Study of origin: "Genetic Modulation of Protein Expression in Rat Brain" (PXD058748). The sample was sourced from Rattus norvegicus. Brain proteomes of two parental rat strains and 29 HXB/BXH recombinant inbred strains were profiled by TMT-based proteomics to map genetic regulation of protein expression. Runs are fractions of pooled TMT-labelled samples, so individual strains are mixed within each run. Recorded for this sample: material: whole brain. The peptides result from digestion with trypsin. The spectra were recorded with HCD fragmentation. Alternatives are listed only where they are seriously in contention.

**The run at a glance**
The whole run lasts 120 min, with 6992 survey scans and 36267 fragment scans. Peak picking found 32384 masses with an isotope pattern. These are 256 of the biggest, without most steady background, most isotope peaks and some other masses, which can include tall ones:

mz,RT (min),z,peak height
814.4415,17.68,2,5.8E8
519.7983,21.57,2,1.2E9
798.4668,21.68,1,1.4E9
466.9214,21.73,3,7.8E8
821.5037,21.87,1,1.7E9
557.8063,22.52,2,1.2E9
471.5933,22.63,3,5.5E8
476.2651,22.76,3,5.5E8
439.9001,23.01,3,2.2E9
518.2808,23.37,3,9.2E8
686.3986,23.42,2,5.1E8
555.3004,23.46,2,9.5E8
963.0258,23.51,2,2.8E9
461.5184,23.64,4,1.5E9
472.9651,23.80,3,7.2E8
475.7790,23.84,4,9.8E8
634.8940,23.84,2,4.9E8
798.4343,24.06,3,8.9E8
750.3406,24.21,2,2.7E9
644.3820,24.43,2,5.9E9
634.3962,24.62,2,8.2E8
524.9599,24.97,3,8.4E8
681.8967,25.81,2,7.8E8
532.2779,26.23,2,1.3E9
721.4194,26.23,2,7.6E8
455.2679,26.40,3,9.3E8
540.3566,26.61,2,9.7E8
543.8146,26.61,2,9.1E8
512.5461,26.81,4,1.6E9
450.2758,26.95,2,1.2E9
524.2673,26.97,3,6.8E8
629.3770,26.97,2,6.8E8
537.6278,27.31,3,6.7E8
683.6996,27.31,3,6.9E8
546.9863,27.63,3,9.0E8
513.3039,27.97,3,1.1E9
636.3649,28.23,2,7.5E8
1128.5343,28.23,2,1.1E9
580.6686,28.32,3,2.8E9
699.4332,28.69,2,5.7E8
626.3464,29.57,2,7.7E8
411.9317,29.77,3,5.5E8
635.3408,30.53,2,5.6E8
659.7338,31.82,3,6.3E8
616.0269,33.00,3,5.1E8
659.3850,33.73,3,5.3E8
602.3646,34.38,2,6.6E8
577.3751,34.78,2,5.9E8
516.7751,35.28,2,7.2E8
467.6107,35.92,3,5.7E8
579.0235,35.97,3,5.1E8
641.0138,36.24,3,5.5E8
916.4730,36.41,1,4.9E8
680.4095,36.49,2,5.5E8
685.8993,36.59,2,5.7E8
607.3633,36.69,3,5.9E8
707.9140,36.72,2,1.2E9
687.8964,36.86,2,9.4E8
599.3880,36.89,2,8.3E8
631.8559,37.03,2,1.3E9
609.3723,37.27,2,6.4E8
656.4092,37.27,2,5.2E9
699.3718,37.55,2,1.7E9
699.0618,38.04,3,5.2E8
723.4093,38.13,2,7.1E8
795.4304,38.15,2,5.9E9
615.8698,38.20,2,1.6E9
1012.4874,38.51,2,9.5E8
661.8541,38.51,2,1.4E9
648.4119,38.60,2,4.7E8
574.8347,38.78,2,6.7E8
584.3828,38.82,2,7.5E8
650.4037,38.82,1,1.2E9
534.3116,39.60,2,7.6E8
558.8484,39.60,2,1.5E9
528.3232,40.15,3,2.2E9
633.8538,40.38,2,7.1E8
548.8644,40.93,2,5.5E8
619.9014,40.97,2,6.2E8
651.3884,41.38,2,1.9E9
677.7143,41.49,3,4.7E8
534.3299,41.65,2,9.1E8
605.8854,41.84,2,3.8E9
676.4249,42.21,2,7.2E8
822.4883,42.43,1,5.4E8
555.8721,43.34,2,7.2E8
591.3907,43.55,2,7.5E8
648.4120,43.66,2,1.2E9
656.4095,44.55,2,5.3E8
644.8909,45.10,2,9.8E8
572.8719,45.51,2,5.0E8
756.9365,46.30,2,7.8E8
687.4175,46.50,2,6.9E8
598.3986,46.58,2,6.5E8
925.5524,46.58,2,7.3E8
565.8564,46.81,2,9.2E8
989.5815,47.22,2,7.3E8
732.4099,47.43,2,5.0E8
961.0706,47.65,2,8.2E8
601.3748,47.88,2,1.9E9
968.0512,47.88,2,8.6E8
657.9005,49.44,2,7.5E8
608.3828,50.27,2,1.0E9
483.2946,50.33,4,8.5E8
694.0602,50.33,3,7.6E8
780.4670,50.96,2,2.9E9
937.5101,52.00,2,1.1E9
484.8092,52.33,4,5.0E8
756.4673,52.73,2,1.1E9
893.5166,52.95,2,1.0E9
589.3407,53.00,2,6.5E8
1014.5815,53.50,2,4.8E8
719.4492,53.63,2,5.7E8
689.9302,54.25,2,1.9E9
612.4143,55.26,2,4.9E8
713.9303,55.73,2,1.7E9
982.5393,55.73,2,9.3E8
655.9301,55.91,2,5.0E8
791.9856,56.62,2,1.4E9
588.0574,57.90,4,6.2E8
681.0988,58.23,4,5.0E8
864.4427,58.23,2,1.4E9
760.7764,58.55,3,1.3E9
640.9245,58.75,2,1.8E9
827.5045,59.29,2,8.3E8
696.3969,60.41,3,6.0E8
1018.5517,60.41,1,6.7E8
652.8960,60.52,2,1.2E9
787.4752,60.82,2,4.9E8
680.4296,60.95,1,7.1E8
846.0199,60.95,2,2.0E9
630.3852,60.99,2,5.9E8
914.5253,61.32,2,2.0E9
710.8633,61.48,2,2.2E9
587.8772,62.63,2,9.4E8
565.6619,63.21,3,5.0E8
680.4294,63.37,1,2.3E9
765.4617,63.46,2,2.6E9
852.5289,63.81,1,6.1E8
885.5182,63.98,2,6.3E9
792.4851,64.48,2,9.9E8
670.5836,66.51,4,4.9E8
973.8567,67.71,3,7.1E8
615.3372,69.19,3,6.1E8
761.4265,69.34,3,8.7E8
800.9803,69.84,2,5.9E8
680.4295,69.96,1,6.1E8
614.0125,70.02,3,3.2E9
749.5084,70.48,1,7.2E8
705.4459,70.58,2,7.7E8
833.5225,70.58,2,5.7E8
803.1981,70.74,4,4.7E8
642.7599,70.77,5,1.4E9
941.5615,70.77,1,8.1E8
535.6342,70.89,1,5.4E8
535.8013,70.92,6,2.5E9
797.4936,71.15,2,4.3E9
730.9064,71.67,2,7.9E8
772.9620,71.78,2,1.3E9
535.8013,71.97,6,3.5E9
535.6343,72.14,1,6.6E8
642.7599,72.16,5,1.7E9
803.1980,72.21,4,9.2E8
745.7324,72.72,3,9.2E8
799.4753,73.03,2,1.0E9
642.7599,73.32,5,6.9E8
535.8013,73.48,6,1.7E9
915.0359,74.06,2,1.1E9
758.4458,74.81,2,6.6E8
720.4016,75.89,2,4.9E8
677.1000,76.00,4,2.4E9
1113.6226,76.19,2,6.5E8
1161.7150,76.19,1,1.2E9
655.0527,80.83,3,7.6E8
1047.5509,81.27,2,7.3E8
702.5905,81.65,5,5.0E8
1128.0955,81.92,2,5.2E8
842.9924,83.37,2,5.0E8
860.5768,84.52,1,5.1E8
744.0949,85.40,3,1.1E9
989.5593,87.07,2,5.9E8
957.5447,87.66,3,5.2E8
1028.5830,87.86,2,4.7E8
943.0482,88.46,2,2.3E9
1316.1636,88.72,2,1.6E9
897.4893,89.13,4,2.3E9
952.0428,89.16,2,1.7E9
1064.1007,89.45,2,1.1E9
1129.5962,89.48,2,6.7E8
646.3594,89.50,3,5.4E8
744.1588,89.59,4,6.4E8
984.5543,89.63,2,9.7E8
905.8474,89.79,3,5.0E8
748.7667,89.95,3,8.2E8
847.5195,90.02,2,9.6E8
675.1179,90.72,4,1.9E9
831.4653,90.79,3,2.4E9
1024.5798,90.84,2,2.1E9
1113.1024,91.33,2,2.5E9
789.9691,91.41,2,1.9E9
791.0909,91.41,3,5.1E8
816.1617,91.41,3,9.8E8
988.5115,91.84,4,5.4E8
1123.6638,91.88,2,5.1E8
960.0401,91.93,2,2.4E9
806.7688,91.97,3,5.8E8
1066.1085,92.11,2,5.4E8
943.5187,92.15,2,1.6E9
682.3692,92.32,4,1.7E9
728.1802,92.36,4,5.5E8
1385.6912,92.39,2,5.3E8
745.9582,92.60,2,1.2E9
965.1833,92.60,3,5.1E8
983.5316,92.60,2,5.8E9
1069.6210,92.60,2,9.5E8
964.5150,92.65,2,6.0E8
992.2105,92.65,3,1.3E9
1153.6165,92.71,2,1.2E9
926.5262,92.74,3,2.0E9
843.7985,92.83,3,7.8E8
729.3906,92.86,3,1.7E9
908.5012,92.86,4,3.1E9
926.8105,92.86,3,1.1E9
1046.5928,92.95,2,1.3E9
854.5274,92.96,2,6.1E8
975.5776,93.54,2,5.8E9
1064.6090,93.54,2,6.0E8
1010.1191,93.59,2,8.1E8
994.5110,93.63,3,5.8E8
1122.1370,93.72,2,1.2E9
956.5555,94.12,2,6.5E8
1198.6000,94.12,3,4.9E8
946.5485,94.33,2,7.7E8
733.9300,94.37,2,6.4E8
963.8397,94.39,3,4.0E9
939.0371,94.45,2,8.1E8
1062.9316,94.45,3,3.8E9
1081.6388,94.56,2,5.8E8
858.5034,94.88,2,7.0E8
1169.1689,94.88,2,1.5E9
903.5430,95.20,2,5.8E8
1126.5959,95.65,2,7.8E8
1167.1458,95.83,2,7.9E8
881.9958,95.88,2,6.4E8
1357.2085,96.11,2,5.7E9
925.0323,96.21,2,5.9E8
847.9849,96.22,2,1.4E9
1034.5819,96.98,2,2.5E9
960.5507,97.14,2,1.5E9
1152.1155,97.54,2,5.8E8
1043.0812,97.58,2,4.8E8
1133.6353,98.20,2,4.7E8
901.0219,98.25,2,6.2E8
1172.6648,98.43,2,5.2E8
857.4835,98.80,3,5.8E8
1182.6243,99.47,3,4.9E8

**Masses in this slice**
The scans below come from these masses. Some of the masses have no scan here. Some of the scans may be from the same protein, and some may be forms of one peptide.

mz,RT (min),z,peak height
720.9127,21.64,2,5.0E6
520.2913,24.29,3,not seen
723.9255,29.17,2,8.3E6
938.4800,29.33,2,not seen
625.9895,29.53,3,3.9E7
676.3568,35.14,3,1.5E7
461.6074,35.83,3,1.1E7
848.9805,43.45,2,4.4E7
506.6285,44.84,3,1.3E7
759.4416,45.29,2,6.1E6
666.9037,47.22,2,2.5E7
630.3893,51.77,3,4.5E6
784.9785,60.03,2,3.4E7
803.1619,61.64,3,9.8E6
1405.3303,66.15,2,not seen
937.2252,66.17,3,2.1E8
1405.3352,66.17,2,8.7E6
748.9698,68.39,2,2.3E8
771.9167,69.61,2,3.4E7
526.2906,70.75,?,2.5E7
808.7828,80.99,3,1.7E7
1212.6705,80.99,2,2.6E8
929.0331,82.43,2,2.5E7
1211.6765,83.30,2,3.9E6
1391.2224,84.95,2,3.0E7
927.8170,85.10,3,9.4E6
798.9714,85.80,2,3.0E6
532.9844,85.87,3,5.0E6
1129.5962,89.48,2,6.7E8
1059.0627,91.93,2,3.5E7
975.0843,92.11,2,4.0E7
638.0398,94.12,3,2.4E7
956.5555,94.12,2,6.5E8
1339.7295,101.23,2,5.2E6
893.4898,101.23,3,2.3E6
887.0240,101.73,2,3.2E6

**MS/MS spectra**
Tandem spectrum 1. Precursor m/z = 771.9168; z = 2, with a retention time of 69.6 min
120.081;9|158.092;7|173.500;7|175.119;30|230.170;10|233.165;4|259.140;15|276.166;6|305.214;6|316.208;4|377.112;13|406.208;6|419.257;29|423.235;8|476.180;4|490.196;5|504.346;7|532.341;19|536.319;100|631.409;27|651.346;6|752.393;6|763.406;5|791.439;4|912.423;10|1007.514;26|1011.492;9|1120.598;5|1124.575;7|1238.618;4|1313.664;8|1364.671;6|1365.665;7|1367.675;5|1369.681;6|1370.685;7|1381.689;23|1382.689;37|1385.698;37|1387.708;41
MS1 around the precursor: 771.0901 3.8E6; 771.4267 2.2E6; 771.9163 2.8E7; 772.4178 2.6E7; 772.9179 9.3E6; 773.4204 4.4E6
Assignment: (+304.21)-NLVC(+57.02)TDLFTR [99%]
Source protein: Probable ATP-dependent RNA helicase DDX6 (Ddx6, D3ZD73)
Peak identities: 175.119 = y1 | 276.166 = y2 | 423.235 = y3 | 536.319 = y4 | 651.346 = y5 | 752.393 = y6 | 912.423 = y7 | 1011.492 = y8 | 1124.575 = y9 | 419.257 = b1 | 532.341 = b2 | 631.409 = b3 | 791.439 = b4 | 1007.514 = b6 | 1120.598 = b7 | 158.092 = y1-NH3 | 259.140 = y2-NH3 | 406.208 = y3-NH3 | 504.346 = a2 | 763.406 = parent-NH3^2 | 377.112 = C(+57.02)TD internal | 476.180 = VC(+57.02)TD internal | 490.196 = C(+57.02)TDL internal | 120.081 = imm. F | 305.214 = whole tag

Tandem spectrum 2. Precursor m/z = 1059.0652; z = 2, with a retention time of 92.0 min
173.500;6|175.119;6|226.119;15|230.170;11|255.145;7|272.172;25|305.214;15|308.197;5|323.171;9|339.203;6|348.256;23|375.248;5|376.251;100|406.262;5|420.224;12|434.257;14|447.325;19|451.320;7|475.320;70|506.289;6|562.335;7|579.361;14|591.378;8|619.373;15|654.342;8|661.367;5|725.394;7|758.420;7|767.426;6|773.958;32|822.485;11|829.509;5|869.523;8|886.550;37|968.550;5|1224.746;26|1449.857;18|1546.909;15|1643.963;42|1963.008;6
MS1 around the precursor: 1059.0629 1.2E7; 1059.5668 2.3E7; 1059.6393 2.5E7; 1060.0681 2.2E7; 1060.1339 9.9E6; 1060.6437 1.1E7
Assignment: (+304.21)-EYGLLSYYVPQVEPR [90%]
Source protein: Small ribosomal subunit protein mS40 (Mrps18b, F6Q5K7)
Peak identities: 175.119 = y1 | 272.172 = y2 | 725.394 = y6 | 434.257 = b1 | 654.342 = b3 | 767.426 = b4 | 255.145 = y2-NH3 | 406.262 = a1 | 305.214 = whole tag

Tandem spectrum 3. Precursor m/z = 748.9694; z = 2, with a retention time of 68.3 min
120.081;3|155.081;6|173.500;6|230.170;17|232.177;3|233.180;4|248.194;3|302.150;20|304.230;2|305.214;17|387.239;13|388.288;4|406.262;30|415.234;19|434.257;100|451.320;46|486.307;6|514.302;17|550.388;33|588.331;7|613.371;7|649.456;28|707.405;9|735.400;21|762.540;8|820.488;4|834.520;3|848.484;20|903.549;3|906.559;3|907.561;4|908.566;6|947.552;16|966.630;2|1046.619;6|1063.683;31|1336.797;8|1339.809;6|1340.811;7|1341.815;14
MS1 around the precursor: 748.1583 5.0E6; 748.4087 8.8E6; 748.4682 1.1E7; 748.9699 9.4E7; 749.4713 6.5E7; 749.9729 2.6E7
Assignment: (+304.21)-EPGFIVVK(+304.21) [99%]
Source protein: Oxidation resistance protein 1 (Oxr1, A0A0G2K7Y2)
Peak identities: 451.320 = y1 | 550.388 = y2 | 649.456 = y3 | 762.540 = y4 | 966.630 = y6 | 1063.683 = y7 | 434.257 = b1 | 588.331 = b3 | 735.400 = b4 | 848.484 = b5 | 947.552 = b6 | 1046.619 = b7 | 406.262 = a1 | 707.405 = a4 | 820.488 = a5 | 155.081 = PG internal | 302.150 = PGF internal | 415.234 = PGFI internal | 514.302 = PGFIV internal | 613.371 = PGFIVV internal | 120.081 = imm. F | 305.214 = whole tag

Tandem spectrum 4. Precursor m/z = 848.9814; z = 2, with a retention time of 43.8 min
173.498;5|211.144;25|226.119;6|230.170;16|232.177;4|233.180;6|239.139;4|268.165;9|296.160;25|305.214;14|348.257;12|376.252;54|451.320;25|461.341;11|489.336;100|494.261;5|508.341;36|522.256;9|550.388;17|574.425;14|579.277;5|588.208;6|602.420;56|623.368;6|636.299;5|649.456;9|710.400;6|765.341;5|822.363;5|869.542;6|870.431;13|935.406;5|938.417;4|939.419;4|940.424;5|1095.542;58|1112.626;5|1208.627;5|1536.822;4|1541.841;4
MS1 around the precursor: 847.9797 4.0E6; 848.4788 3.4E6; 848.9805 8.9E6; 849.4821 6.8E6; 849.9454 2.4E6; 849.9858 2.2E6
Assignment: (+304.21)-ALIPQC(+57.02)SDGK(+304.21) [99%]
Source protein: Endonuclease domain containing 1 (Endod1, D3ZIP8)
Peak identities: 451.320 = y1 | 508.341 = y2 | 623.368 = y3 | 710.400 = y4 | 870.431 = y5 | 1095.542 = y7 | 1208.627 = y8 | 376.252 = b1 | 489.336 = b2 | 602.420 = b3 | 348.257 = a1 | 461.341 = a2 | 574.425 = a3 | 211.144 = IP internal | 226.119 = PQ internal | 588.208 = PQC(+57.02)SD internal | 305.214 = whole tag

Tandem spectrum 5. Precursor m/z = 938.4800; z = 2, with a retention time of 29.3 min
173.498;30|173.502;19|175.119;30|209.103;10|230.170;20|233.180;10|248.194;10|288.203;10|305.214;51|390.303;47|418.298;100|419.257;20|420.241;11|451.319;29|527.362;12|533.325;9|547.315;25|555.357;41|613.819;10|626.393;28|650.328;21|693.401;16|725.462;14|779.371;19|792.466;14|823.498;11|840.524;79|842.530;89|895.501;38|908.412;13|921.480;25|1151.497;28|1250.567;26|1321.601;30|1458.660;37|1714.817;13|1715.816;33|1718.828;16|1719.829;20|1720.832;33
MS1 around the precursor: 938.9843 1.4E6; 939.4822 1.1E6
Assignment: (+304.21)-LHAVNEEEC(+57.02)TTLR [99%]
Source protein: Enoyl-CoA delta isomerase 2 (Eci2, Q5XIC0)
Peak identities: 175.119 = y1 | 288.203 = y2 | 650.328 = y5 | 779.371 = y6 | 908.412 = y7 | 1151.497 = y9 | 1250.567 = y10 | 1321.601 = y11 | 1458.660 = y12 | 418.298 = b1 | 555.357 = b2 | 626.393 = b3 | 725.462 = b4 | 613.819 = b8^2 | 390.303 = a1 | 527.362 = a2 | 209.103 = HA internal | 305.214 = whole tag

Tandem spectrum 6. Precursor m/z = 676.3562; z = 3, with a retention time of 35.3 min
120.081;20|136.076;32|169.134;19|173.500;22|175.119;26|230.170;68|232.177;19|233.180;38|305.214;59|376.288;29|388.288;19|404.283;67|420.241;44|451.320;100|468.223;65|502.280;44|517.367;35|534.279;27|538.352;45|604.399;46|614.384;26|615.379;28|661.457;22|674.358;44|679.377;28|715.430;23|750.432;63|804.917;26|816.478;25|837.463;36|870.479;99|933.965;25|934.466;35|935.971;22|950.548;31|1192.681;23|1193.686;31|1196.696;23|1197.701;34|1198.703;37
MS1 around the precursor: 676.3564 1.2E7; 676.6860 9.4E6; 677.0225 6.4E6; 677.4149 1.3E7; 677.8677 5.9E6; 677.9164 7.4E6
Assignment: (+304.21)-DDREDITYTYK(+304.21) [98%]
Source protein: Protein-glutamine gamma-glutamyltransferase 2 (Tgm2, Q9WVJ6)
Peak identities: 451.320 = y1 | 614.384 = y2 | 715.430 = y3 | 420.241 = b1 | 468.223 = b5^2 | 136.076 = imm. Y | 305.214 = whole tag

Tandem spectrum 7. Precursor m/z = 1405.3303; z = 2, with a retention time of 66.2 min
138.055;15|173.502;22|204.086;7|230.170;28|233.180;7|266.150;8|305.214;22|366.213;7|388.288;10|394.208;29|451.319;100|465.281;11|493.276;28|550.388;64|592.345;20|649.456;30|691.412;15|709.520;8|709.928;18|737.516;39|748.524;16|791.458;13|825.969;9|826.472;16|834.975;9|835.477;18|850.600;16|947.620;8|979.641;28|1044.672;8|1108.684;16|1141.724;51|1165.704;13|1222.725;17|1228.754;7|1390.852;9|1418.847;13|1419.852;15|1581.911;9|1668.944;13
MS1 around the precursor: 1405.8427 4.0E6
Assignment: (+304.21)-K(+304.21)LEEGGPVYSPPAQVVVK(+304.21) [99%]
Source protein: Mitochondrial proton/calcium exchanger protein (Letm1, Q5XIN6)
Peak identities: 451.319 = y1 | 550.388 = y2 | 649.456 = y3 | 748.524 = y4 | 947.620 = y6 | 1044.672 = y7 | 1141.724 = y8 | 1228.754 = y9 | 737.516 = b1 | 850.600 = b2 | 979.641 = b3 | 1108.684 = b4 | 1165.704 = b5 | 1222.725 = b6 | 1418.847 = b8 | 1581.911 = b9 | 791.458 = b9^2 | 1668.944 = b10 | 834.975 = b10^2 | 825.969 = b10-H2O^2 | 709.520 = a1 | 1390.852 = a8 | 266.150 = PPA internal | 394.208 = PPAQ internal | 493.276 = PPAQV internal | 592.345 = PPAQVV internal | 305.214 = whole tag | 826.472 = b10-H2O^2+i | 1419.852 = b8+i

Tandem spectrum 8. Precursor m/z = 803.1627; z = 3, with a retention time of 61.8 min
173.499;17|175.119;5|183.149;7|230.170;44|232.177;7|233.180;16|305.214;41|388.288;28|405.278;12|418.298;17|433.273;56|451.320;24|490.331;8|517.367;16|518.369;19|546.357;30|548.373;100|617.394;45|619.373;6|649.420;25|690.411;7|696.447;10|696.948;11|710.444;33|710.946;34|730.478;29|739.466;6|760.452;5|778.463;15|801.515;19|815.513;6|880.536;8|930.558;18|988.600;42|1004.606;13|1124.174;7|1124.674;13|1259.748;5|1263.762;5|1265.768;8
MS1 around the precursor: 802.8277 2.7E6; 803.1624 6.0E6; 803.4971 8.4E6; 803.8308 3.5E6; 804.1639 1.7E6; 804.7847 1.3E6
Assignment: (+304.21)-QLALAEGK(+304.21)PIETPK(+304.21) [99%]
Source protein: Methionine--tRNA ligase, cytoplasmic (Mars1, D3Z941)
Peak identities: 451.320 = y1 | 548.373 = y2 | 649.420 = y3 | 778.463 = y4 | 988.600 = y6 | 739.466 = y8^2 | 433.273 = b1 | 546.357 = b2 | 617.394 = b3 | 730.478 = b4 | 801.515 = b5 | 930.558 = b6 | 710.444 = b8^2 | 815.513 = b10^2 | 760.452 = y4-H2O | 405.278 = a1 | 490.331 = GK(+304.21) internal | 619.373 = EGK(+304.21) internal | 690.411 = AEGK(+304.21) internal | 305.214 = whole tag | 710.946 = b8^2+i

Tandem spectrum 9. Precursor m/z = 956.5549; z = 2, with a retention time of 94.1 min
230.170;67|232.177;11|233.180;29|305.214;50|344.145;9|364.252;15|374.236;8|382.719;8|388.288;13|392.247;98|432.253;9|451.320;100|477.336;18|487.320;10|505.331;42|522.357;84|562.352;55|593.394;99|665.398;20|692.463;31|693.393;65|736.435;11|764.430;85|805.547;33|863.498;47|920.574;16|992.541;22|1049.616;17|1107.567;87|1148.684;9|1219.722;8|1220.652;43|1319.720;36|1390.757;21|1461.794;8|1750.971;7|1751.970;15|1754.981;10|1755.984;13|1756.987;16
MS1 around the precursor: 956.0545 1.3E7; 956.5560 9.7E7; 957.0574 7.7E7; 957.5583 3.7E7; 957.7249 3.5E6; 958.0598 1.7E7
Assignment: (+304.21)-SLGMAVEDLVAAK(+304.21) [99%]
Source protein: Ketimine reductase mu-crystallin (Crym, Q9QYU4)
Peak identities: 451.320 = y1 | 522.357 = y2 | 593.394 = y3 | 692.463 = y4 | 805.547 = y5 | 920.574 = y6 | 1049.616 = y7 | 1148.684 = y8 | 1219.722 = y9 | 392.247 = b1 | 505.331 = b2 | 562.352 = b3 | 693.393 = b4 | 764.430 = b5 | 863.498 = b6 | 992.541 = b7 | 1107.567 = b8 | 1220.652 = b9 | 1319.720 = b10 | 1390.757 = b11 | 1461.794 = b12 | 487.320 = b2-H2O | 364.252 = a1 | 477.336 = a2 | 665.398 = a4 | 736.435 = a5 | 344.145 = VED internal | 305.214 = whole tag

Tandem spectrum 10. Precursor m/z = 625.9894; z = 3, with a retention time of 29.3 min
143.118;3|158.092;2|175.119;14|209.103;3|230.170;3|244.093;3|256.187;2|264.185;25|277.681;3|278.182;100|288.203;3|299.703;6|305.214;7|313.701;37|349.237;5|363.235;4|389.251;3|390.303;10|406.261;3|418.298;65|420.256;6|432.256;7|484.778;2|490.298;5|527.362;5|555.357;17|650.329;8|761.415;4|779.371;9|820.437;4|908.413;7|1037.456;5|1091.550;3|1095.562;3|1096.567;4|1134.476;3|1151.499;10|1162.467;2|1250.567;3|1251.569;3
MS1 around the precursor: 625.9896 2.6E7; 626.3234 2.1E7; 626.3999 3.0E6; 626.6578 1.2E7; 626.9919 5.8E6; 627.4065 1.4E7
The same neutral mass as scan 5, at another charge and at about the same time. The peaks in common include scan 5's b2, y1, y2, y5, y6, y7, y9 and y10.
Assignment: (+304.21)-LHAVNEEEC(+57.02)TTLR [99%]
Source protein: Enoyl-CoA delta isomerase 2 (Eci2, Q5XIC0)
Peak identities: 175.119 = y1 | 288.203 = y2 | 389.251 = y3 | 490.298 = y4 | 650.329 = y5 | 779.371 = y6 | 908.413 = y7 | 1037.456 = y8 | 1151.499 = y9 | 1250.567 = y10 | 418.298 = b1 | 555.357 = b2 | 278.182 = b2^2 | 313.701 = b3^2 | 363.235 = b4^2 | 420.256 = b5^2 | 484.778 = b6^2 | 158.092 = y1-NH3 | 1134.476 = y9-NH3 | 390.303 = a1 | 527.362 = a2 | 209.103 = HA internal | 244.093 = NE internal | 305.214 = whole tag | 1251.569 = y10+i

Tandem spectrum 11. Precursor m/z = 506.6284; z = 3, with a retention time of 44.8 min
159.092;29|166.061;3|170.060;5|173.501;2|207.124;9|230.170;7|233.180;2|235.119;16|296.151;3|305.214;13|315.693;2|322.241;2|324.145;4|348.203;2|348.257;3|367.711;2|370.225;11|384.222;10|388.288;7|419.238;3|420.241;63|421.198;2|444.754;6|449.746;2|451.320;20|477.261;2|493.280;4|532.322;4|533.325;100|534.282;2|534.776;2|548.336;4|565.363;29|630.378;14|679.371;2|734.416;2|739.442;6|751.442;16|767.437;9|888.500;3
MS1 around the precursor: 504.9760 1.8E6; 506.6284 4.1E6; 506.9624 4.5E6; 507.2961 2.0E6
Assignment: (+304.21)-DLPHWNK(+304.21) [99%]
Source protein: ribonucleoside-diphosphate reductase (Rrm2b, D4ADQ1)
Peak identities: 451.320 = y1 | 565.363 = y2 | 751.442 = y3 | 888.500 = y4 | 444.754 = y4^2 | 493.280 = y5^2 | 420.241 = b1 | 533.325 = b2 | 630.378 = b3 | 767.437 = b4 | 384.222 = b4^2 | 477.261 = b5^2 | 534.282 = b6^2 | 548.336 = y2-NH3 | 734.416 = y3-NH3 | 367.711 = y3-NH3^2 | 739.442 = a4 | 207.124 = PH-CO internal | 235.119 = PH internal | 296.151 = HW-CO internal | 324.145 = HW internal | 348.203 = LPH internal | 421.198 = PHW internal | 159.092 = imm. W | 305.214 = whole tag

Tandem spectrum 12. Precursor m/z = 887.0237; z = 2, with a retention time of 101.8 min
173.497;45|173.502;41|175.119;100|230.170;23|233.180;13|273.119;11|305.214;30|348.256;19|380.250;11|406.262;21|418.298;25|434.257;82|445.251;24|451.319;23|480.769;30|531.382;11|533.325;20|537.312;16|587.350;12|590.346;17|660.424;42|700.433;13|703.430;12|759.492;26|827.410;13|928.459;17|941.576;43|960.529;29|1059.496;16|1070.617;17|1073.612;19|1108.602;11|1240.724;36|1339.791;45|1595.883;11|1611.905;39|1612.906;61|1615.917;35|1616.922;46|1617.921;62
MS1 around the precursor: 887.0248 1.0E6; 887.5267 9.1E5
Assignment: (+304.21)-EVGLEGALLALLDR [99%]
Source protein: HEAT repeat containing 5A (Heatr5a, A0ABK0LG41)
Peak identities: 175.119 = y1 | 587.350 = y5 | 700.433 = y6 | 941.576 = y9 | 1070.617 = y10 | 1240.724 = y12 | 1339.791 = y13 | 434.257 = b1 | 533.325 = b2 | 590.346 = b3 | 703.430 = b4 | 960.529 = b7 | 1073.612 = b8 | 273.119 = y2-NH3 | 406.262 = a1 | 305.214 = whole tag

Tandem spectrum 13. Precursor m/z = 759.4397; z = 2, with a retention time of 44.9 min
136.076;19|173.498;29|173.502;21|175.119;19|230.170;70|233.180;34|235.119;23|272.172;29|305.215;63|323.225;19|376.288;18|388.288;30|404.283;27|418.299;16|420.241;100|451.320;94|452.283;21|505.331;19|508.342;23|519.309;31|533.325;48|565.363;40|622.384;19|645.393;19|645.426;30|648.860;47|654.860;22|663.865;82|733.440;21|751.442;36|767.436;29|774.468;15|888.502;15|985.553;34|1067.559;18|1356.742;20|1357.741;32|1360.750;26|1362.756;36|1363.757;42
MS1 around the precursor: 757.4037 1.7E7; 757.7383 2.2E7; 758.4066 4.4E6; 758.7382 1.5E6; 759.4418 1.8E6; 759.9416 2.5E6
Same neutral mass as scan 11, in a different charge state and at about the same time. The peaks in common include scan 11's b1, b2, b4, y1, y2, y3 and y4.
Assignment: (+304.21)-DLPHWNK(+304.21) [99%]
Source protein: ribonucleoside-diphosphate reductase (Rrm2b, D4ADQ1)
Peak identities: 451.320 = y1 | 565.363 = y2 | 751.442 = y3 | 888.502 = y4 | 985.553 = y5 | 420.241 = b1 | 533.325 = b2 | 767.436 = b4 | 1067.559 = b6 | 505.331 = a2 | 305.215 = whole tag

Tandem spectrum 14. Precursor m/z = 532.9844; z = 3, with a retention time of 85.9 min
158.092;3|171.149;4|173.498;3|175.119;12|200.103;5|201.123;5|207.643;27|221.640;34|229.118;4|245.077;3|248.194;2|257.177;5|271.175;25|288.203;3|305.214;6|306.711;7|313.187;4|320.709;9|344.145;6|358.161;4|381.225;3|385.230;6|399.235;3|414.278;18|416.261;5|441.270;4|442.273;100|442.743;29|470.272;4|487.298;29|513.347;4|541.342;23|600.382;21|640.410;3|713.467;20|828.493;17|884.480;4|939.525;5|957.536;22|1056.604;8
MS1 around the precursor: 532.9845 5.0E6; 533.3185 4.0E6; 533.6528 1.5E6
Assignment: (+304.21)-HVVEDLIAQIR [99%]
Source protein: Neprilysin (Mme, P07861)
Peak identities: 175.119 = y1 | 288.203 = y2 | 416.261 = y3 | 487.298 = y4 | 600.382 = y5 | 713.467 = y6 | 828.493 = y7 | 957.536 = y8 | 1056.604 = y9 | 442.273 = b1 | 221.640 = b1^2 | 541.342 = b2 | 271.175 = b2^2 | 640.410 = b3 | 320.709 = b3^2 | 385.230 = b4^2 | 884.480 = b5 | 442.743 = b5^2 | 158.092 = y1-NH3 | 399.235 = y3-NH3 | 470.272 = y4-NH3 | 939.525 = y8-H2O | 414.278 = a1 | 513.347 = a2 | 200.103 = AQ internal | 201.123 = VE-CO internal | 229.118 = VE internal | 245.077 = ED internal | 313.187 = IAQ internal | 344.145 = VED internal | 358.161 = EDL internal | 305.214 = whole tag

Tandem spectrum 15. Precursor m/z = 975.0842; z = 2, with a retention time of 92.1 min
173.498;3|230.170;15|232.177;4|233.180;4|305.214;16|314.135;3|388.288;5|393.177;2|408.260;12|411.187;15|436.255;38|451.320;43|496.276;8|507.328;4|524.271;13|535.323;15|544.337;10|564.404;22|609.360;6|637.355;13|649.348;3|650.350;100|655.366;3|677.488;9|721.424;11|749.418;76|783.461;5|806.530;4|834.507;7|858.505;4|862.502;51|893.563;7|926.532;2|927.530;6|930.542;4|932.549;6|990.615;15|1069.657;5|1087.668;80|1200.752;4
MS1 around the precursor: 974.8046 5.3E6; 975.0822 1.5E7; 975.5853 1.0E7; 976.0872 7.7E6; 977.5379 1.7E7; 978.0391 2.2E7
Assignment: (+304.21)-MVDVIPPSEILK(+304.21) [99%]
Source protein: Mitochondrial proton/calcium exchanger protein (Letm1, Q5XIN6)
Peak identities: 451.320 = y1 | 564.404 = y2 | 677.488 = y3 | 806.530 = y4 | 893.563 = y5 | 990.615 = y6 | 1087.668 = y7 | 544.337 = y7^2 | 1200.752 = y8 | 436.255 = b1 | 535.323 = b2 | 650.350 = b3 | 749.418 = b4 | 862.502 = b5 | 1069.657 = y7-H2O | 408.260 = a1 | 507.328 = a2 | 721.424 = a4 | 834.507 = a5 | 314.135 = PSE internal | 411.187 = PPSE internal | 524.271 = PPSEI internal | 637.355 = PPSEIL internal | 305.214 = whole tag

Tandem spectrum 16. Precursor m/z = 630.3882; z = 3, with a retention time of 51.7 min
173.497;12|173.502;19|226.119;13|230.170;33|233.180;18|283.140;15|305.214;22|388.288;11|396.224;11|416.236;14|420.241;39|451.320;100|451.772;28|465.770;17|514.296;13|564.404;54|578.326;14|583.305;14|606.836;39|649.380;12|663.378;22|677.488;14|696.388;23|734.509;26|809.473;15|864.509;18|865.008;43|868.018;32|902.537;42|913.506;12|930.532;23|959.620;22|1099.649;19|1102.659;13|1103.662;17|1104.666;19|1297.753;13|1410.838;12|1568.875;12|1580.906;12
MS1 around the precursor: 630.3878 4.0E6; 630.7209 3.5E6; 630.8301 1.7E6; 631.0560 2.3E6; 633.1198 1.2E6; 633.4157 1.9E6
Assignment: (+304.21)-DRGPTVPQGLLK(+304.21) [99%]
Source protein: Leucine rich repeat containing 40 (Lrrc40, A0A8I6GL58)
Peak identities: 451.320 = y1 | 564.404 = y2 | 677.488 = y3 | 734.509 = y4 | 959.620 = y6 | 420.241 = b1 | 416.236 = b5^2 | 930.532 = b6 | 465.770 = b6^2 | 514.296 = b7^2 | 578.326 = b8^2 | 606.836 = b9^2 | 663.378 = b10^2 | 913.506 = b6-NH3 | 902.537 = a6 | 226.119 = PQ internal | 283.140 = PQG internal | 396.224 = PQGL internal | 305.214 = whole tag

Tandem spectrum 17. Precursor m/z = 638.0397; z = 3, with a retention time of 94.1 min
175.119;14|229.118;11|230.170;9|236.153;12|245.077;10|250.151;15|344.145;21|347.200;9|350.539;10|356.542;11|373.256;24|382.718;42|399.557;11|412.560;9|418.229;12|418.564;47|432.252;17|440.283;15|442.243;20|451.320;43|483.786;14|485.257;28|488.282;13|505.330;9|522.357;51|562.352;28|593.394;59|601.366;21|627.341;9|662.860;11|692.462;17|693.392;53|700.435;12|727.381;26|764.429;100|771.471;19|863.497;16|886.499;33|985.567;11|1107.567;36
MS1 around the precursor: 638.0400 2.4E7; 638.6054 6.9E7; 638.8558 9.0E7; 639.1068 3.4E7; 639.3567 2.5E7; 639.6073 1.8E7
Same neutral mass as scan 9, in a different charge state and at about the same time. The peaks in common include scan 9's b4, b5, b6, b8, y1, y2, y3 and y4.
Assignment: (+304.21)-SLGMAVEDLVAAK(+304.21) [99%]
Source protein: Ketimine reductase mu-crystallin (Crym, Q9QYU4)
Peak identities: 451.320 = y1 | 522.357 = y2 | 593.394 = y3 | 692.462 = y4 | 505.330 = b2 | 562.352 = b3 | 693.392 = b4 | 764.429 = b5 | 863.497 = b6 | 1107.567 = b8 | 229.118 = VE internal | 245.077 = ED internal | 344.145 = VED internal

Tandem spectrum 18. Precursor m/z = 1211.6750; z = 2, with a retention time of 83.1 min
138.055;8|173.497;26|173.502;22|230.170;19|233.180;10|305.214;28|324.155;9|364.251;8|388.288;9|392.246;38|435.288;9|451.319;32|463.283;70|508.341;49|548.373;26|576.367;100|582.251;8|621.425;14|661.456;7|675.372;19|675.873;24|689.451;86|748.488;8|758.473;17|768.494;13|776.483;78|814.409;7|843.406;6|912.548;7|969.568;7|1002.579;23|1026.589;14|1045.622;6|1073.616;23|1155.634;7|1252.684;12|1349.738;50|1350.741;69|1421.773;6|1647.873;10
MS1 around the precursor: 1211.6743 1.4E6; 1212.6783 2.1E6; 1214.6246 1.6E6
Assignment: (+304.21)-SALLSPEAPPEGGGSFLGK(+304.21) [99%]
Source protein: Endonuclease domain containing 1 (Endod1, D3ZIP8)
Peak identities: 451.319 = y1 | 508.341 = y2 | 621.425 = y3 | 768.494 = y4 | 912.548 = y6 | 969.568 = y7 | 1026.589 = y8 | 1155.634 = y9 | 1252.684 = y10 | 1349.738 = y11 | 675.372 = y11^2 | 392.246 = b1 | 463.283 = b2 | 576.367 = b3 | 689.451 = b4 | 776.483 = b5 | 1002.579 = b7 | 1073.616 = b8 | 758.473 = b5-H2O | 364.251 = a1 | 435.288 = a2 | 548.373 = a3 | 661.456 = a4 | 748.488 = a5 | 1045.622 = a8 | 324.155 = PPE internal | 305.214 = whole tag | 675.873 = y11^2+i | 1350.741 = y11+i

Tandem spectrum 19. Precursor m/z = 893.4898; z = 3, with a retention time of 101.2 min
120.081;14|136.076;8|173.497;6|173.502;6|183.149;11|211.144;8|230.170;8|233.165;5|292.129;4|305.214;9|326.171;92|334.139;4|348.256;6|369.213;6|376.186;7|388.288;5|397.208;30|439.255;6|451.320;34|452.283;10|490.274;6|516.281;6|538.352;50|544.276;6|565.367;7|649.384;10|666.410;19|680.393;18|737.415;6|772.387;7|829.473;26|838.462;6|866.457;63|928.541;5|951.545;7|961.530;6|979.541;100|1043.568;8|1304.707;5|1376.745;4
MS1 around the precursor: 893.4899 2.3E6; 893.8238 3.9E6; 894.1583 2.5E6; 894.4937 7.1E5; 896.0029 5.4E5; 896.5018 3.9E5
Assignment: (+304.21)-FLDGELPLDAFIDVYQSK(+304.21) [99%]
Source protein: VPS37B subunit of ESCRT-I (Vps37b, A0A8I6ACY9)
Peak identities: 451.320 = y1 | 538.352 = y2 | 666.410 = y3 | 829.473 = y4 | 928.541 = y5 | 1043.568 = y6 | 452.283 = b1 | 565.367 = b2 | 680.393 = b3 | 737.415 = b4 | 866.457 = b5 | 979.541 = b6 | 1304.707 = b9 | 649.384 = y3-NH3 | 961.530 = b6-H2O | 838.462 = a5 | 951.545 = a6 | 183.149 = LP-CO internal | 211.144 = LP internal | 292.129 = YQ internal | 326.171 = PLD internal | 334.139 = DAF internal | 376.186 = FID internal | 397.208 = GELP internal | 439.255 = LPLD internal | 544.276 = PLDAF internal | 120.081 = imm. F | 136.076 = imm. Y | 305.214 = whole tag

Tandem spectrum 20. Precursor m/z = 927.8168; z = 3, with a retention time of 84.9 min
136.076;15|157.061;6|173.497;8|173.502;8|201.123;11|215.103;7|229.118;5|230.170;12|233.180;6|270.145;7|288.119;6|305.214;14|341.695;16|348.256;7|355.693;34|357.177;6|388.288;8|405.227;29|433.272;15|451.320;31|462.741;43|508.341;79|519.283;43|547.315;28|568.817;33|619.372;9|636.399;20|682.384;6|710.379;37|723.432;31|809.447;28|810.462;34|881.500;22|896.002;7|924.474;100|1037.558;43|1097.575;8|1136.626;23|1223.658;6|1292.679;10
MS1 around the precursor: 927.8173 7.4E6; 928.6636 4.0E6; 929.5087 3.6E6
Assignment: (+304.21)-QNYVDLVSSLSSSSEASSQGK(+304.21) [99%]
Source protein: Enoyl-CoA delta isomerase 2 (Eci2, Q5XIC0)
Peak identities: 451.320 = y1 | 508.341 = y2 | 636.399 = y3 | 723.432 = y4 | 810.462 = y5 | 881.500 = y6 | 1097.575 = y8 | 433.272 = b1 | 547.315 = b2 | 710.379 = b3 | 809.447 = b4 | 924.474 = b5 | 1037.558 = b6 | 1136.626 = b7 | 1223.658 = b8 | 619.372 = y3-NH3 | 1292.679 = b9-H2O | 682.384 = a3 | 201.123 = SL internal | 215.103 = VD internal | 229.118 = DL internal | 288.119 = SEA internal | 136.076 = imm. Y | 305.214 = whole tag

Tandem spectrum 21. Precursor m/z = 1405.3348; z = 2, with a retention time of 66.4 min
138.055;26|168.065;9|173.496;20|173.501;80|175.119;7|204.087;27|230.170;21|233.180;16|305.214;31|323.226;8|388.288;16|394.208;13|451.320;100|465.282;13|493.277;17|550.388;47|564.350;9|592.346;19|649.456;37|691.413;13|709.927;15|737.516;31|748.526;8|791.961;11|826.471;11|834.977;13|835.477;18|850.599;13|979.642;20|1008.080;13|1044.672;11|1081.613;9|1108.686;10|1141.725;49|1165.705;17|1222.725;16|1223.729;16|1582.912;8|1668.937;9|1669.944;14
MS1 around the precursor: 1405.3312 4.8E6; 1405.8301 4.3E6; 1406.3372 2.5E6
The same precursor as scan 7 and at about the same time. Recurring here: scan 7's b10, b10^2, y1, y2, y3, y4, y7 and y8.
Assignment: (+304.21)-K(+304.21)LEEGGPVYSPPAQVVVK(+304.21) [99%]
Source protein: Mitochondrial proton/calcium exchanger protein (Letm1, Q5XIN6)
Peak identities: 451.320 = y1 | 550.388 = y2 | 649.456 = y3 | 748.526 = y4 | 1044.672 = y7 | 1141.725 = y8 | 737.516 = b1 | 850.599 = b2 | 979.642 = b3 | 1108.686 = b4 | 1165.705 = b5 | 1222.725 = b6 | 1668.937 = b10 | 834.977 = b10^2 | 394.208 = PPAQ internal | 493.277 = PPAQV internal | 592.346 = PPAQVV internal | 305.214 = whole tag | 835.477 = b10^2+i | 1223.729 = b6+i | 1669.944 = b10+i

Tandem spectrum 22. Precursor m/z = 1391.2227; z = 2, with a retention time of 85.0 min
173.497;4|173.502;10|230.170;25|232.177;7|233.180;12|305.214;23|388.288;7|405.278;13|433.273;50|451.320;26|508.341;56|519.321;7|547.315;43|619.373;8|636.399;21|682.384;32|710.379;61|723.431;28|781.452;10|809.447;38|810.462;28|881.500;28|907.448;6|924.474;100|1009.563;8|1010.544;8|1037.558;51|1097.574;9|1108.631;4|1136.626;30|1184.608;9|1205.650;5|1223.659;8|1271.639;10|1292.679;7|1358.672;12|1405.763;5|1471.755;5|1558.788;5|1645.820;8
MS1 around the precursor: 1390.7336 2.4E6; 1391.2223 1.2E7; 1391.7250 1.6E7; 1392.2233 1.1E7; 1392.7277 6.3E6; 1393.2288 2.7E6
Same neutral mass as scan 20, in a different charge state and at about the same time. Recurring here: scan 20's b8, y1, y2, y3, y4, y5, y6 and y8.
Assignment: (+304.21)-QNYVDLVSSLSSSSEASSQGK(+304.21) [99%]
Source protein: Enoyl-CoA delta isomerase 2 (Eci2, Q5XIC0)
Peak identities: 451.320 = y1 | 508.341 = y2 | 636.399 = y3 | 723.431 = y4 | 810.462 = y5 | 881.500 = y6 | 1010.544 = y7 | 1097.574 = y8 | 1184.608 = y9 | 1271.639 = y10 | 1358.672 = y11 | 1471.755 = y12 | 1558.788 = y13 | 1645.820 = y14 | 433.273 = b1 | 547.315 = b2 | 710.379 = b3 | 809.447 = b4 | 924.474 = b5 | 1037.558 = b6 | 1136.626 = b7 | 1223.659 = b8 | 619.373 = y3-NH3 | 907.448 = b5-NH3 | 1205.650 = b8-H2O | 1292.679 = b9-H2O | 1405.763 = b10-H2O | 405.278 = a1 | 519.321 = a2 | 682.384 = a3 | 781.452 = a4 | 1009.563 = a6 | 1108.631 = a7 | 305.214 = whole tag

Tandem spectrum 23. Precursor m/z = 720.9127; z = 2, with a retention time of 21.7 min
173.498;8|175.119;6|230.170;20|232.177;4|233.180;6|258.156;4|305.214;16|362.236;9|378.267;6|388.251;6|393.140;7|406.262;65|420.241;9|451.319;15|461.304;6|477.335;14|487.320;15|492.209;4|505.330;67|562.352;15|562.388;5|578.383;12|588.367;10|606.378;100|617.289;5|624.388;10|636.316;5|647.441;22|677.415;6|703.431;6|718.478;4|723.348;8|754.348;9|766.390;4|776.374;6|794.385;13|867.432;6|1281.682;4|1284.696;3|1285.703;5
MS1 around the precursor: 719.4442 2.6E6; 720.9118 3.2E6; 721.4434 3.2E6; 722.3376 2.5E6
Assignment: (+304.21)-DSESAPVK(+304.21) [90%]
Source protein: SWI/SNF related, matrix associated, actin dependent regulator of chromatin, subfamily c, member 2 (Smarcc2, D4A510)
Peak identities: 451.319 = y1 | 647.441 = y3 | 718.478 = y4 | 420.241 = b1 | 636.316 = b3 | 723.348 = b4 | 794.385 = b5 | 776.374 = b5-H2O | 766.390 = a5 | 305.214 = whole tag

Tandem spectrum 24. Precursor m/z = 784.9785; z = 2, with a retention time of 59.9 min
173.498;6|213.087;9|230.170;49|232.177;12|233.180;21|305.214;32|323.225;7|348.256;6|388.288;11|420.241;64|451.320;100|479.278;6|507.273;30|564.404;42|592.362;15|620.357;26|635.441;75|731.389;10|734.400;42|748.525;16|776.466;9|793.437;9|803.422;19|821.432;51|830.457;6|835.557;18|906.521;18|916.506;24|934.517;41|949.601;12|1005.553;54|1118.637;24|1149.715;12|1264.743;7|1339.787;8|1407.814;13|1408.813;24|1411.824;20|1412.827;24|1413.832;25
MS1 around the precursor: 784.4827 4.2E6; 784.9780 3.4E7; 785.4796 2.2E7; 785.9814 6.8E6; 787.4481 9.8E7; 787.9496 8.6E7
Assignment: (+304.21)-DSLNSIALK(+304.21) [99%]
Source protein: Oxidation resistance protein 1 (Oxr1, A0A0G2K7Y2)
Peak identities: 451.320 = y1 | 564.404 = y2 | 635.441 = y3 | 748.525 = y4 | 835.557 = y5 | 949.601 = y6 | 1149.715 = y8 | 420.241 = b1 | 507.273 = b2 | 620.357 = b3 | 734.400 = b4 | 821.432 = b5 | 934.517 = b6 | 1005.553 = b7 | 1118.637 = b8 | 803.422 = b5-H2O | 916.506 = b6-H2O | 479.278 = a2 | 592.362 = a3 | 793.437 = a5 | 906.521 = a6 | 776.466 = parent-NH3^2 | 305.214 = whole tag

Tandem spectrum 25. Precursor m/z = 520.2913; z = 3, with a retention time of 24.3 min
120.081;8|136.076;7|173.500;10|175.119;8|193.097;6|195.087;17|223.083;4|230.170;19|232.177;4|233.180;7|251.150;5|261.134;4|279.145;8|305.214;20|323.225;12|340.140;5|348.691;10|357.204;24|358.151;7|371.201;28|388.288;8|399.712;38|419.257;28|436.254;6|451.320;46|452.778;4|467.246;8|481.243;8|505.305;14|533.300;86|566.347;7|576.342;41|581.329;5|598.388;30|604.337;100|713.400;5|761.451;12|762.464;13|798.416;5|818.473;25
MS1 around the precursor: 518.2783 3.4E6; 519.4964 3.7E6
Assignment: (+304.21)-NNAHGYFK(+304.21) [99%]
Source protein: Protein kinase C-binding protein NELL2 (Nell2, Q62918)
Peak identities: 451.320 = y1 | 598.388 = y2 | 761.451 = y3 | 818.473 = y4 | 419.257 = b1 | 533.300 = b2 | 604.337 = b3 | 371.201 = b4^2 | 798.416 = b5 | 399.712 = b5^2 | 481.243 = b6^2 | 505.305 = a2 | 576.342 = a3 | 195.087 = HG internal | 358.151 = HGY internal | 120.081 = imm. F | 136.076 = imm. Y | 305.214 = whole tag

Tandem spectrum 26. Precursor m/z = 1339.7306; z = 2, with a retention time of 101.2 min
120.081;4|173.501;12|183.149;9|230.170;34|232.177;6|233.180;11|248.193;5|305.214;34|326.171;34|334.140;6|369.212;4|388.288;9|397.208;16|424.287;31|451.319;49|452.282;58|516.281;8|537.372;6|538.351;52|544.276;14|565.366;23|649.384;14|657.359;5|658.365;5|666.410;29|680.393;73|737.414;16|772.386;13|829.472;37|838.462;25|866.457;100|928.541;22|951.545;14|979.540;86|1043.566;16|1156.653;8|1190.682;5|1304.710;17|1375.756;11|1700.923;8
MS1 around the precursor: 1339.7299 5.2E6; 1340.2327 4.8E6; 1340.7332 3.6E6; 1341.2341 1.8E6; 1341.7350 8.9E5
The same neutral mass as scan 19, in a different charge state and at about the same time. The peaks in common include scan 19's b6, b9, y1, y2, y3, y4, y5 and y6.
Assignment: (+304.21)-FLDGELPLDAFIDVYQSK(+304.21) [99%]
Source protein: VPS37B subunit of ESCRT-I (Vps37b, A0A8I6ACY9)
Peak identities: 451.319 = y1 | 538.351 = y2 | 666.410 = y3 | 829.472 = y4 | 928.541 = y5 | 1043.566 = y6 | 1156.653 = y7 | 452.282 = b1 | 565.366 = b2 | 680.393 = b3 | 737.414 = b4 | 866.457 = b5 | 979.540 = b6 | 1304.710 = b9 | 649.384 = y3-NH3 | 424.287 = a1 | 537.372 = a2 | 838.462 = a5 | 951.545 = a6 | 326.171 = PLD internal | 334.140 = DAF internal | 397.208 = GELP internal | 544.276 = PLDAF internal | 657.359 = PLDAFI internal | 120.081 = imm. F | 305.214 = whole tag

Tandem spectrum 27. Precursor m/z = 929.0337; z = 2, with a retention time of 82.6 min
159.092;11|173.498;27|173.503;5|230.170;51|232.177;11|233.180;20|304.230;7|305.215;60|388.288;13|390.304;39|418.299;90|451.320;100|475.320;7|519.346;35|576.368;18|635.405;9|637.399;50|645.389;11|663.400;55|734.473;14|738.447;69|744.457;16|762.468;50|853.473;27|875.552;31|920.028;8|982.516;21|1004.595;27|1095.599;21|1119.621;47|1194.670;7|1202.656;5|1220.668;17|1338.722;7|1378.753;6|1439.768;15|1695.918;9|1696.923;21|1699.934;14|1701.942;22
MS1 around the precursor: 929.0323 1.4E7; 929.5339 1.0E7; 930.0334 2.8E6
Assignment: (+304.21)-LTGSVLEDTWK(+304.21) [99%]
Source protein: Polyadenylate-binding protein-interacting protein 1 (Paip1, A0A0G2JVP5)
Peak identities: 451.320 = y1 | 637.399 = y2 | 738.447 = y3 | 853.473 = y4 | 982.516 = y5 | 1095.599 = y6 | 1194.670 = y7 | 1338.722 = y9 | 1439.768 = y10 | 418.299 = b1 | 519.346 = b2 | 576.368 = b3 | 663.400 = b4 | 762.468 = b5 | 875.552 = b6 | 1004.595 = b7 | 1119.621 = b8 | 1220.668 = b9 | 645.389 = b4-H2O | 744.457 = b5-H2O | 1202.656 = b9-H2O | 390.304 = a1 | 635.405 = a4 | 734.473 = a5 | 920.028 = parent-H2O^2 | 159.092 = imm. W | 305.215 = whole tag

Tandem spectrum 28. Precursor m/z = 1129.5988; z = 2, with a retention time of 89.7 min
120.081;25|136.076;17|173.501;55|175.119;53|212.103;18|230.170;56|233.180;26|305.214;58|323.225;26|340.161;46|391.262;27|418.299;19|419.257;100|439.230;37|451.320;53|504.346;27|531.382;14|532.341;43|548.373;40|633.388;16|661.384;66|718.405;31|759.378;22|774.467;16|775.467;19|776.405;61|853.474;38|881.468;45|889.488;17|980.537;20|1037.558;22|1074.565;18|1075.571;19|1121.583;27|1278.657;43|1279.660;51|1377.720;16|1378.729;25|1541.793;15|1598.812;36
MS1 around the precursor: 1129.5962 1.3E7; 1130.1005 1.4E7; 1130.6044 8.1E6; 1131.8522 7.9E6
Assignment: (+304.21)-NLEGYVGFANLPNQVYR [99%]
Source protein: Septin (Septin7, A2VCW8)
Peak identities: 175.119 = y1 | 776.405 = y6 | 889.488 = y7 | 1074.565 = y9 | 1278.657 = y11 | 1377.720 = y12 | 419.257 = b1 | 532.341 = b2 | 661.384 = b3 | 718.405 = b4 | 881.468 = b5 | 980.537 = b6 | 1037.558 = b7 | 759.378 = y6-NH3 | 391.262 = a1 | 504.346 = a2 | 633.388 = a3 | 853.474 = a5 | 212.103 = PN internal | 340.161 = PNQ internal | 439.230 = NLPN internal | 120.081 = imm. F | 136.076 = imm. Y | 305.214 = whole tag | 1075.571 = y9+i | 1279.660 = y11+i | 1378.729 = y12+i

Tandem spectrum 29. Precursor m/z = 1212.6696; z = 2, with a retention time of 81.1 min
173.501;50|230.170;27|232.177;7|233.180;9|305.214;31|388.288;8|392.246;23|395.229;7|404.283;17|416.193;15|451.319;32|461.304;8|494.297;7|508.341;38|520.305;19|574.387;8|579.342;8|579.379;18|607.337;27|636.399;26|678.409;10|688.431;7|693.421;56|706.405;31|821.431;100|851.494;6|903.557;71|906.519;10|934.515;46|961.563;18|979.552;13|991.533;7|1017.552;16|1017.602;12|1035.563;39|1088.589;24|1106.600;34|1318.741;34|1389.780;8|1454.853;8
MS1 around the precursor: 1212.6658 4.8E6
Assignment: (+304.21)-SQSVDITAPGFNPLGGAGK(+304.21) [99%]
Source protein: Oxidation resistance protein 1 (Oxr1, A0A0G2K7Y2)
Peak identities: 451.319 = y1 | 508.341 = y2 | 579.379 = y3 | 636.399 = y4 | 693.421 = y5 | 903.557 = y7 | 1017.602 = y8 | 1318.741 = y11 | 1389.780 = y12 | 392.246 = b1 | 520.305 = b2 | 607.337 = b3 | 706.405 = b4 | 821.431 = b5 | 934.515 = b6 | 1035.563 = b7 | 1106.600 = b8 | 1017.552 = b7-H2O | 1088.589 = b8-H2O | 579.342 = a3 | 678.409 = a4 | 906.519 = a6 | 416.193 = PGFN internal | 305.214 = whole tag

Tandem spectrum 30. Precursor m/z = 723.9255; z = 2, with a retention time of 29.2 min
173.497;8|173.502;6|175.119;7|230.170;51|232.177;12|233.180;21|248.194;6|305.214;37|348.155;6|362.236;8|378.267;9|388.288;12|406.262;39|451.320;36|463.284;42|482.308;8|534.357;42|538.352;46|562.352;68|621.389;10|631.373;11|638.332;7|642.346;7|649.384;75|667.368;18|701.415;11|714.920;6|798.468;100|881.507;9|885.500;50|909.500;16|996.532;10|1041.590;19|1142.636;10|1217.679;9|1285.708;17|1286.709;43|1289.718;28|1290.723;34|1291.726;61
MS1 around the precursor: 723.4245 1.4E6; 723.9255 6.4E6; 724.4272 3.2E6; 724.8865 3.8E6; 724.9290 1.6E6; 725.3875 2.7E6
Assignment: (+304.21)-TGVSPYSK(+304.21) [99%]
Source protein: E3 ubiquitin-protein ligase TRIM9 (Trim9, Q91ZY8)
Peak identities: 451.320 = y1 | 538.352 = y2 | 701.415 = y3 | 798.468 = y4 | 885.500 = y5 | 1041.590 = y7 | 406.262 = b1 | 463.284 = b2 | 562.352 = b3 | 649.384 = b4 | 909.500 = b6 | 996.532 = b7 | 631.373 = b4-H2O | 378.267 = a1 | 534.357 = a3 | 621.389 = a4 | 881.507 = a6 | 714.920 = parent-H2O^2 | 348.155 = SPY internal | 305.214 = whole tag

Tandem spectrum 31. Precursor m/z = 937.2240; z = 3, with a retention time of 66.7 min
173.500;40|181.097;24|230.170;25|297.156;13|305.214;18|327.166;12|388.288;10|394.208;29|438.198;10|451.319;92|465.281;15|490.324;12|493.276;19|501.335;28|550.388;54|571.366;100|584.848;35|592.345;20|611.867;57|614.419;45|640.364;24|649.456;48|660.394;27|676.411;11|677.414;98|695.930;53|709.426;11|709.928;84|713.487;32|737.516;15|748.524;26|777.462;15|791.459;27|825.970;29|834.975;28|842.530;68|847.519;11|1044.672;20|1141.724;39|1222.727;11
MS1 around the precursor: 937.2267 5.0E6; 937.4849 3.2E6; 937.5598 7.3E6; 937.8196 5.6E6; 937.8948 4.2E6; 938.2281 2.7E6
The same neutral mass as scan 7, in a different charge state. Recurring here: scan 7's b9^2, b10^2, y1, y2, y3, y4, y7 and y8.
Assignment: (+304.21)-K(+304.21)LEEGGPVYSPPAQVVVK(+304.21) [99%]
Source protein: Mitochondrial proton/calcium exchanger protein (Letm1, Q5XIN6)
Peak identities: 451.319 = y1 | 550.388 = y2 | 649.456 = y3 | 748.524 = y4 | 1044.672 = y7 | 1141.724 = y8 | 571.366 = y8^2 | 737.516 = b1 | 490.324 = b3^2 | 1222.727 = b6 | 611.867 = b6^2 | 660.394 = b7^2 | 709.928 = b8^2 | 791.459 = b9^2 | 834.975 = b10^2 | 825.970 = b10-H2O^2 | 297.156 = PAQ internal | 394.208 = PPAQ internal | 493.276 = PPAQV internal | 592.345 = PPAQVV internal | 305.214 = whole tag

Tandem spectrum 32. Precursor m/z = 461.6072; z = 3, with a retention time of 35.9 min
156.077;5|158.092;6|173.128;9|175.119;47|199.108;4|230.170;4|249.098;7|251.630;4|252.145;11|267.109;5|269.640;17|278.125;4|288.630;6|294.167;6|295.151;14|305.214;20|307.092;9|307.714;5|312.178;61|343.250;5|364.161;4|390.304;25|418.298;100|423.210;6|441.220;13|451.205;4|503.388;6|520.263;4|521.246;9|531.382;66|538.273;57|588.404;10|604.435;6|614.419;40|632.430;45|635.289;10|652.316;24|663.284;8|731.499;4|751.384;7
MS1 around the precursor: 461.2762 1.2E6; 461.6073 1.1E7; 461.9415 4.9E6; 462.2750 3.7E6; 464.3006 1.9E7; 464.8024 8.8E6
Assignment: (+304.21)-LLTVNPEHR [99%]
Source protein: Serine/threonine-protein kinase 32C (Stk32c, D4A3D9)
Peak identities: 175.119 = y1 | 312.178 = y2 | 441.220 = y3 | 538.273 = y4 | 269.640 = y4^2 | 652.316 = y5 | 751.384 = y6 | 418.298 = b1 | 531.382 = b2 | 632.430 = b3 | 731.499 = b4 | 158.092 = y1-NH3 | 294.167 = y2-H2O | 295.151 = y2-NH3 | 423.210 = y3-H2O | 520.263 = y4-H2O | 521.246 = y4-NH3 | 635.289 = y5-NH3 | 614.419 = b3-H2O | 390.304 = a1 | 503.388 = a2 | 604.435 = a3 | 249.098 = EH-H2O internal | 267.109 = EH internal | 364.161 = PEH internal | 305.214 = whole tag

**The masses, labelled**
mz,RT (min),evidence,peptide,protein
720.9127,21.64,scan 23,(+304.21)-DSESAPVK(+304.21),Smarcc2
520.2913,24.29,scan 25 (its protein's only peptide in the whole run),(+304.21)-NNAHGYFK(+304.21),Nell2 (rests on one peptide)
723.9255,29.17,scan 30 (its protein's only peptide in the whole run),(+304.21)-TGVSPYSK(+304.21),Trim9 (rests on one peptide)
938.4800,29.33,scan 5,(+304.21)-LHAVNEEEC(+57.02)TTLR,Eci2
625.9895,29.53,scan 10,(+304.21)-LHAVNEEEC(+57.02)TTLR,Eci2
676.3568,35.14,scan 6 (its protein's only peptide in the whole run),(+304.21)-DDREDITYTYK(+304.21),Tgm2 (rests on one peptide)
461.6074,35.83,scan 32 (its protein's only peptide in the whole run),(+304.21)-LLTVNPEHR,Stk32c (rests on one peptide)
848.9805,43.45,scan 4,(+304.21)-ALIPQC(+57.02)SDGK(+304.21),Endod1
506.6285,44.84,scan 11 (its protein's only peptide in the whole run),(+304.21)-DLPHWNK(+304.21),Rrm2b (rests on one peptide)
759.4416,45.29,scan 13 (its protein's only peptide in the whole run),(+304.21)-DLPHWNK(+304.21),Rrm2b (rests on one peptide)
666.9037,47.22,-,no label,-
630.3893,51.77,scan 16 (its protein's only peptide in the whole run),(+304.21)-DRGPTVPQGLLK(+304.21),Lrrc40 (rests on one peptide)
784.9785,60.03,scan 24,(+304.21)-DSLNSIALK(+304.21),Oxr1
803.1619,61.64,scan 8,(+304.21)-QLALAEGK(+304.21)PIETPK(+304.21),Mars1
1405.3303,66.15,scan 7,(+304.21)-K(+304.21)LEEGGPVYSPPAQVVVK(+304.21),Letm1
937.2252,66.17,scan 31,(+304.21)-K(+304.21)LEEGGPVYSPPAQVVVK(+304.21),Letm1
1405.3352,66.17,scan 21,(+304.21)-K(+304.21)LEEGGPVYSPPAQVVVK(+304.21),Letm1
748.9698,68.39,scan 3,(+304.21)-EPGFIVVK(+304.21),Oxr1
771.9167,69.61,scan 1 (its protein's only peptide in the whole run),(+304.21)-NLVC(+57.02)TDLFTR,Ddx6 (rests on one peptide)
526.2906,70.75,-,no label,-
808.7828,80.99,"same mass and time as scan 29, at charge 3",(+304.21)-SQSVDITAPGFNPLGGAGK(+304.21),Oxr1
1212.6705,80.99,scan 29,(+304.21)-SQSVDITAPGFNPLGGAGK(+304.21),Oxr1
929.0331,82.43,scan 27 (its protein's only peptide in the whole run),(+304.21)-LTGSVLEDTWK(+304.21),Paip1 (rests on one peptide)
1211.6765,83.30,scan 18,(+304.21)-SALLSPEAPPEGGGSFLGK(+304.21),Endod1
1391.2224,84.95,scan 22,(+304.21)-QNYVDLVSSLSSSSEASSQGK(+304.21),Eci2
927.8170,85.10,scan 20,(+304.21)-QNYVDLVSSLSSSSEASSQGK(+304.21),Eci2
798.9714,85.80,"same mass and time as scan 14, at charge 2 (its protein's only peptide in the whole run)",(+304.21)-HVVEDLIAQIR,Mme (rests on one peptide)
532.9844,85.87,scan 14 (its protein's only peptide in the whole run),(+304.21)-HVVEDLIAQIR,Mme (rests on one peptide)
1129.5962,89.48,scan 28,(+304.21)-NLEGYVGFANLPNQVYR,Septin7
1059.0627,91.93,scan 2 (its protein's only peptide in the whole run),(+304.21)-EYGLLSYYVPQVEPR,Mrps18b (rests on one peptide)
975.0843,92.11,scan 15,(+304.21)-MVDVIPPSEILK(+304.21),Letm1
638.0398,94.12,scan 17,(+304.21)-SLGMAVEDLVAAK(+304.21),Crym
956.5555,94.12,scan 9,(+304.21)-SLGMAVEDLVAAK(+304.21),Crym
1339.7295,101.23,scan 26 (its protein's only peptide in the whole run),(+304.21)-FLDGELPLDAFIDVYQSK(+304.21),Vps37b (rests on one peptide)
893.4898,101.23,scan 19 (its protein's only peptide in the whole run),(+304.21)-FLDGELPLDAFIDVYQSK(+304.21),Vps37b (rests on one peptide)
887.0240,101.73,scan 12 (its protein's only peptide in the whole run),(+304.21)-EVGLEGALLALLDR,Heatr5a (rests on one peptide)

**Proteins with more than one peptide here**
- Scans 3, 24 and 29: 3 peptides of Oxidation resistance protein 1 (Oxr1, A0A0G2K7Y2). These scans cover residues 13-31, 106-114 and 624-631 of its 873 residues.
- Scans 4 and 18: 2 peptides of Endonuclease domain containing 1 (Endod1, D3ZIP8). These scans cover residues 184-193 and 312-330 of its 500 residues.
- Scans 5, 10, 20 and 22: 2 peptides of Enoyl-CoA delta isomerase 2 (Eci2, Q5XIC0). These scans cover residues 107-127 and 357-369 of its 391 residues.
- Scans 7, 15, 21 and 31: 2 peptides of Mitochondrial proton/calcium exchanger protein (Letm1, Q5XIN6). These scans cover residues 132-149 and 514-525 of its 739 residues.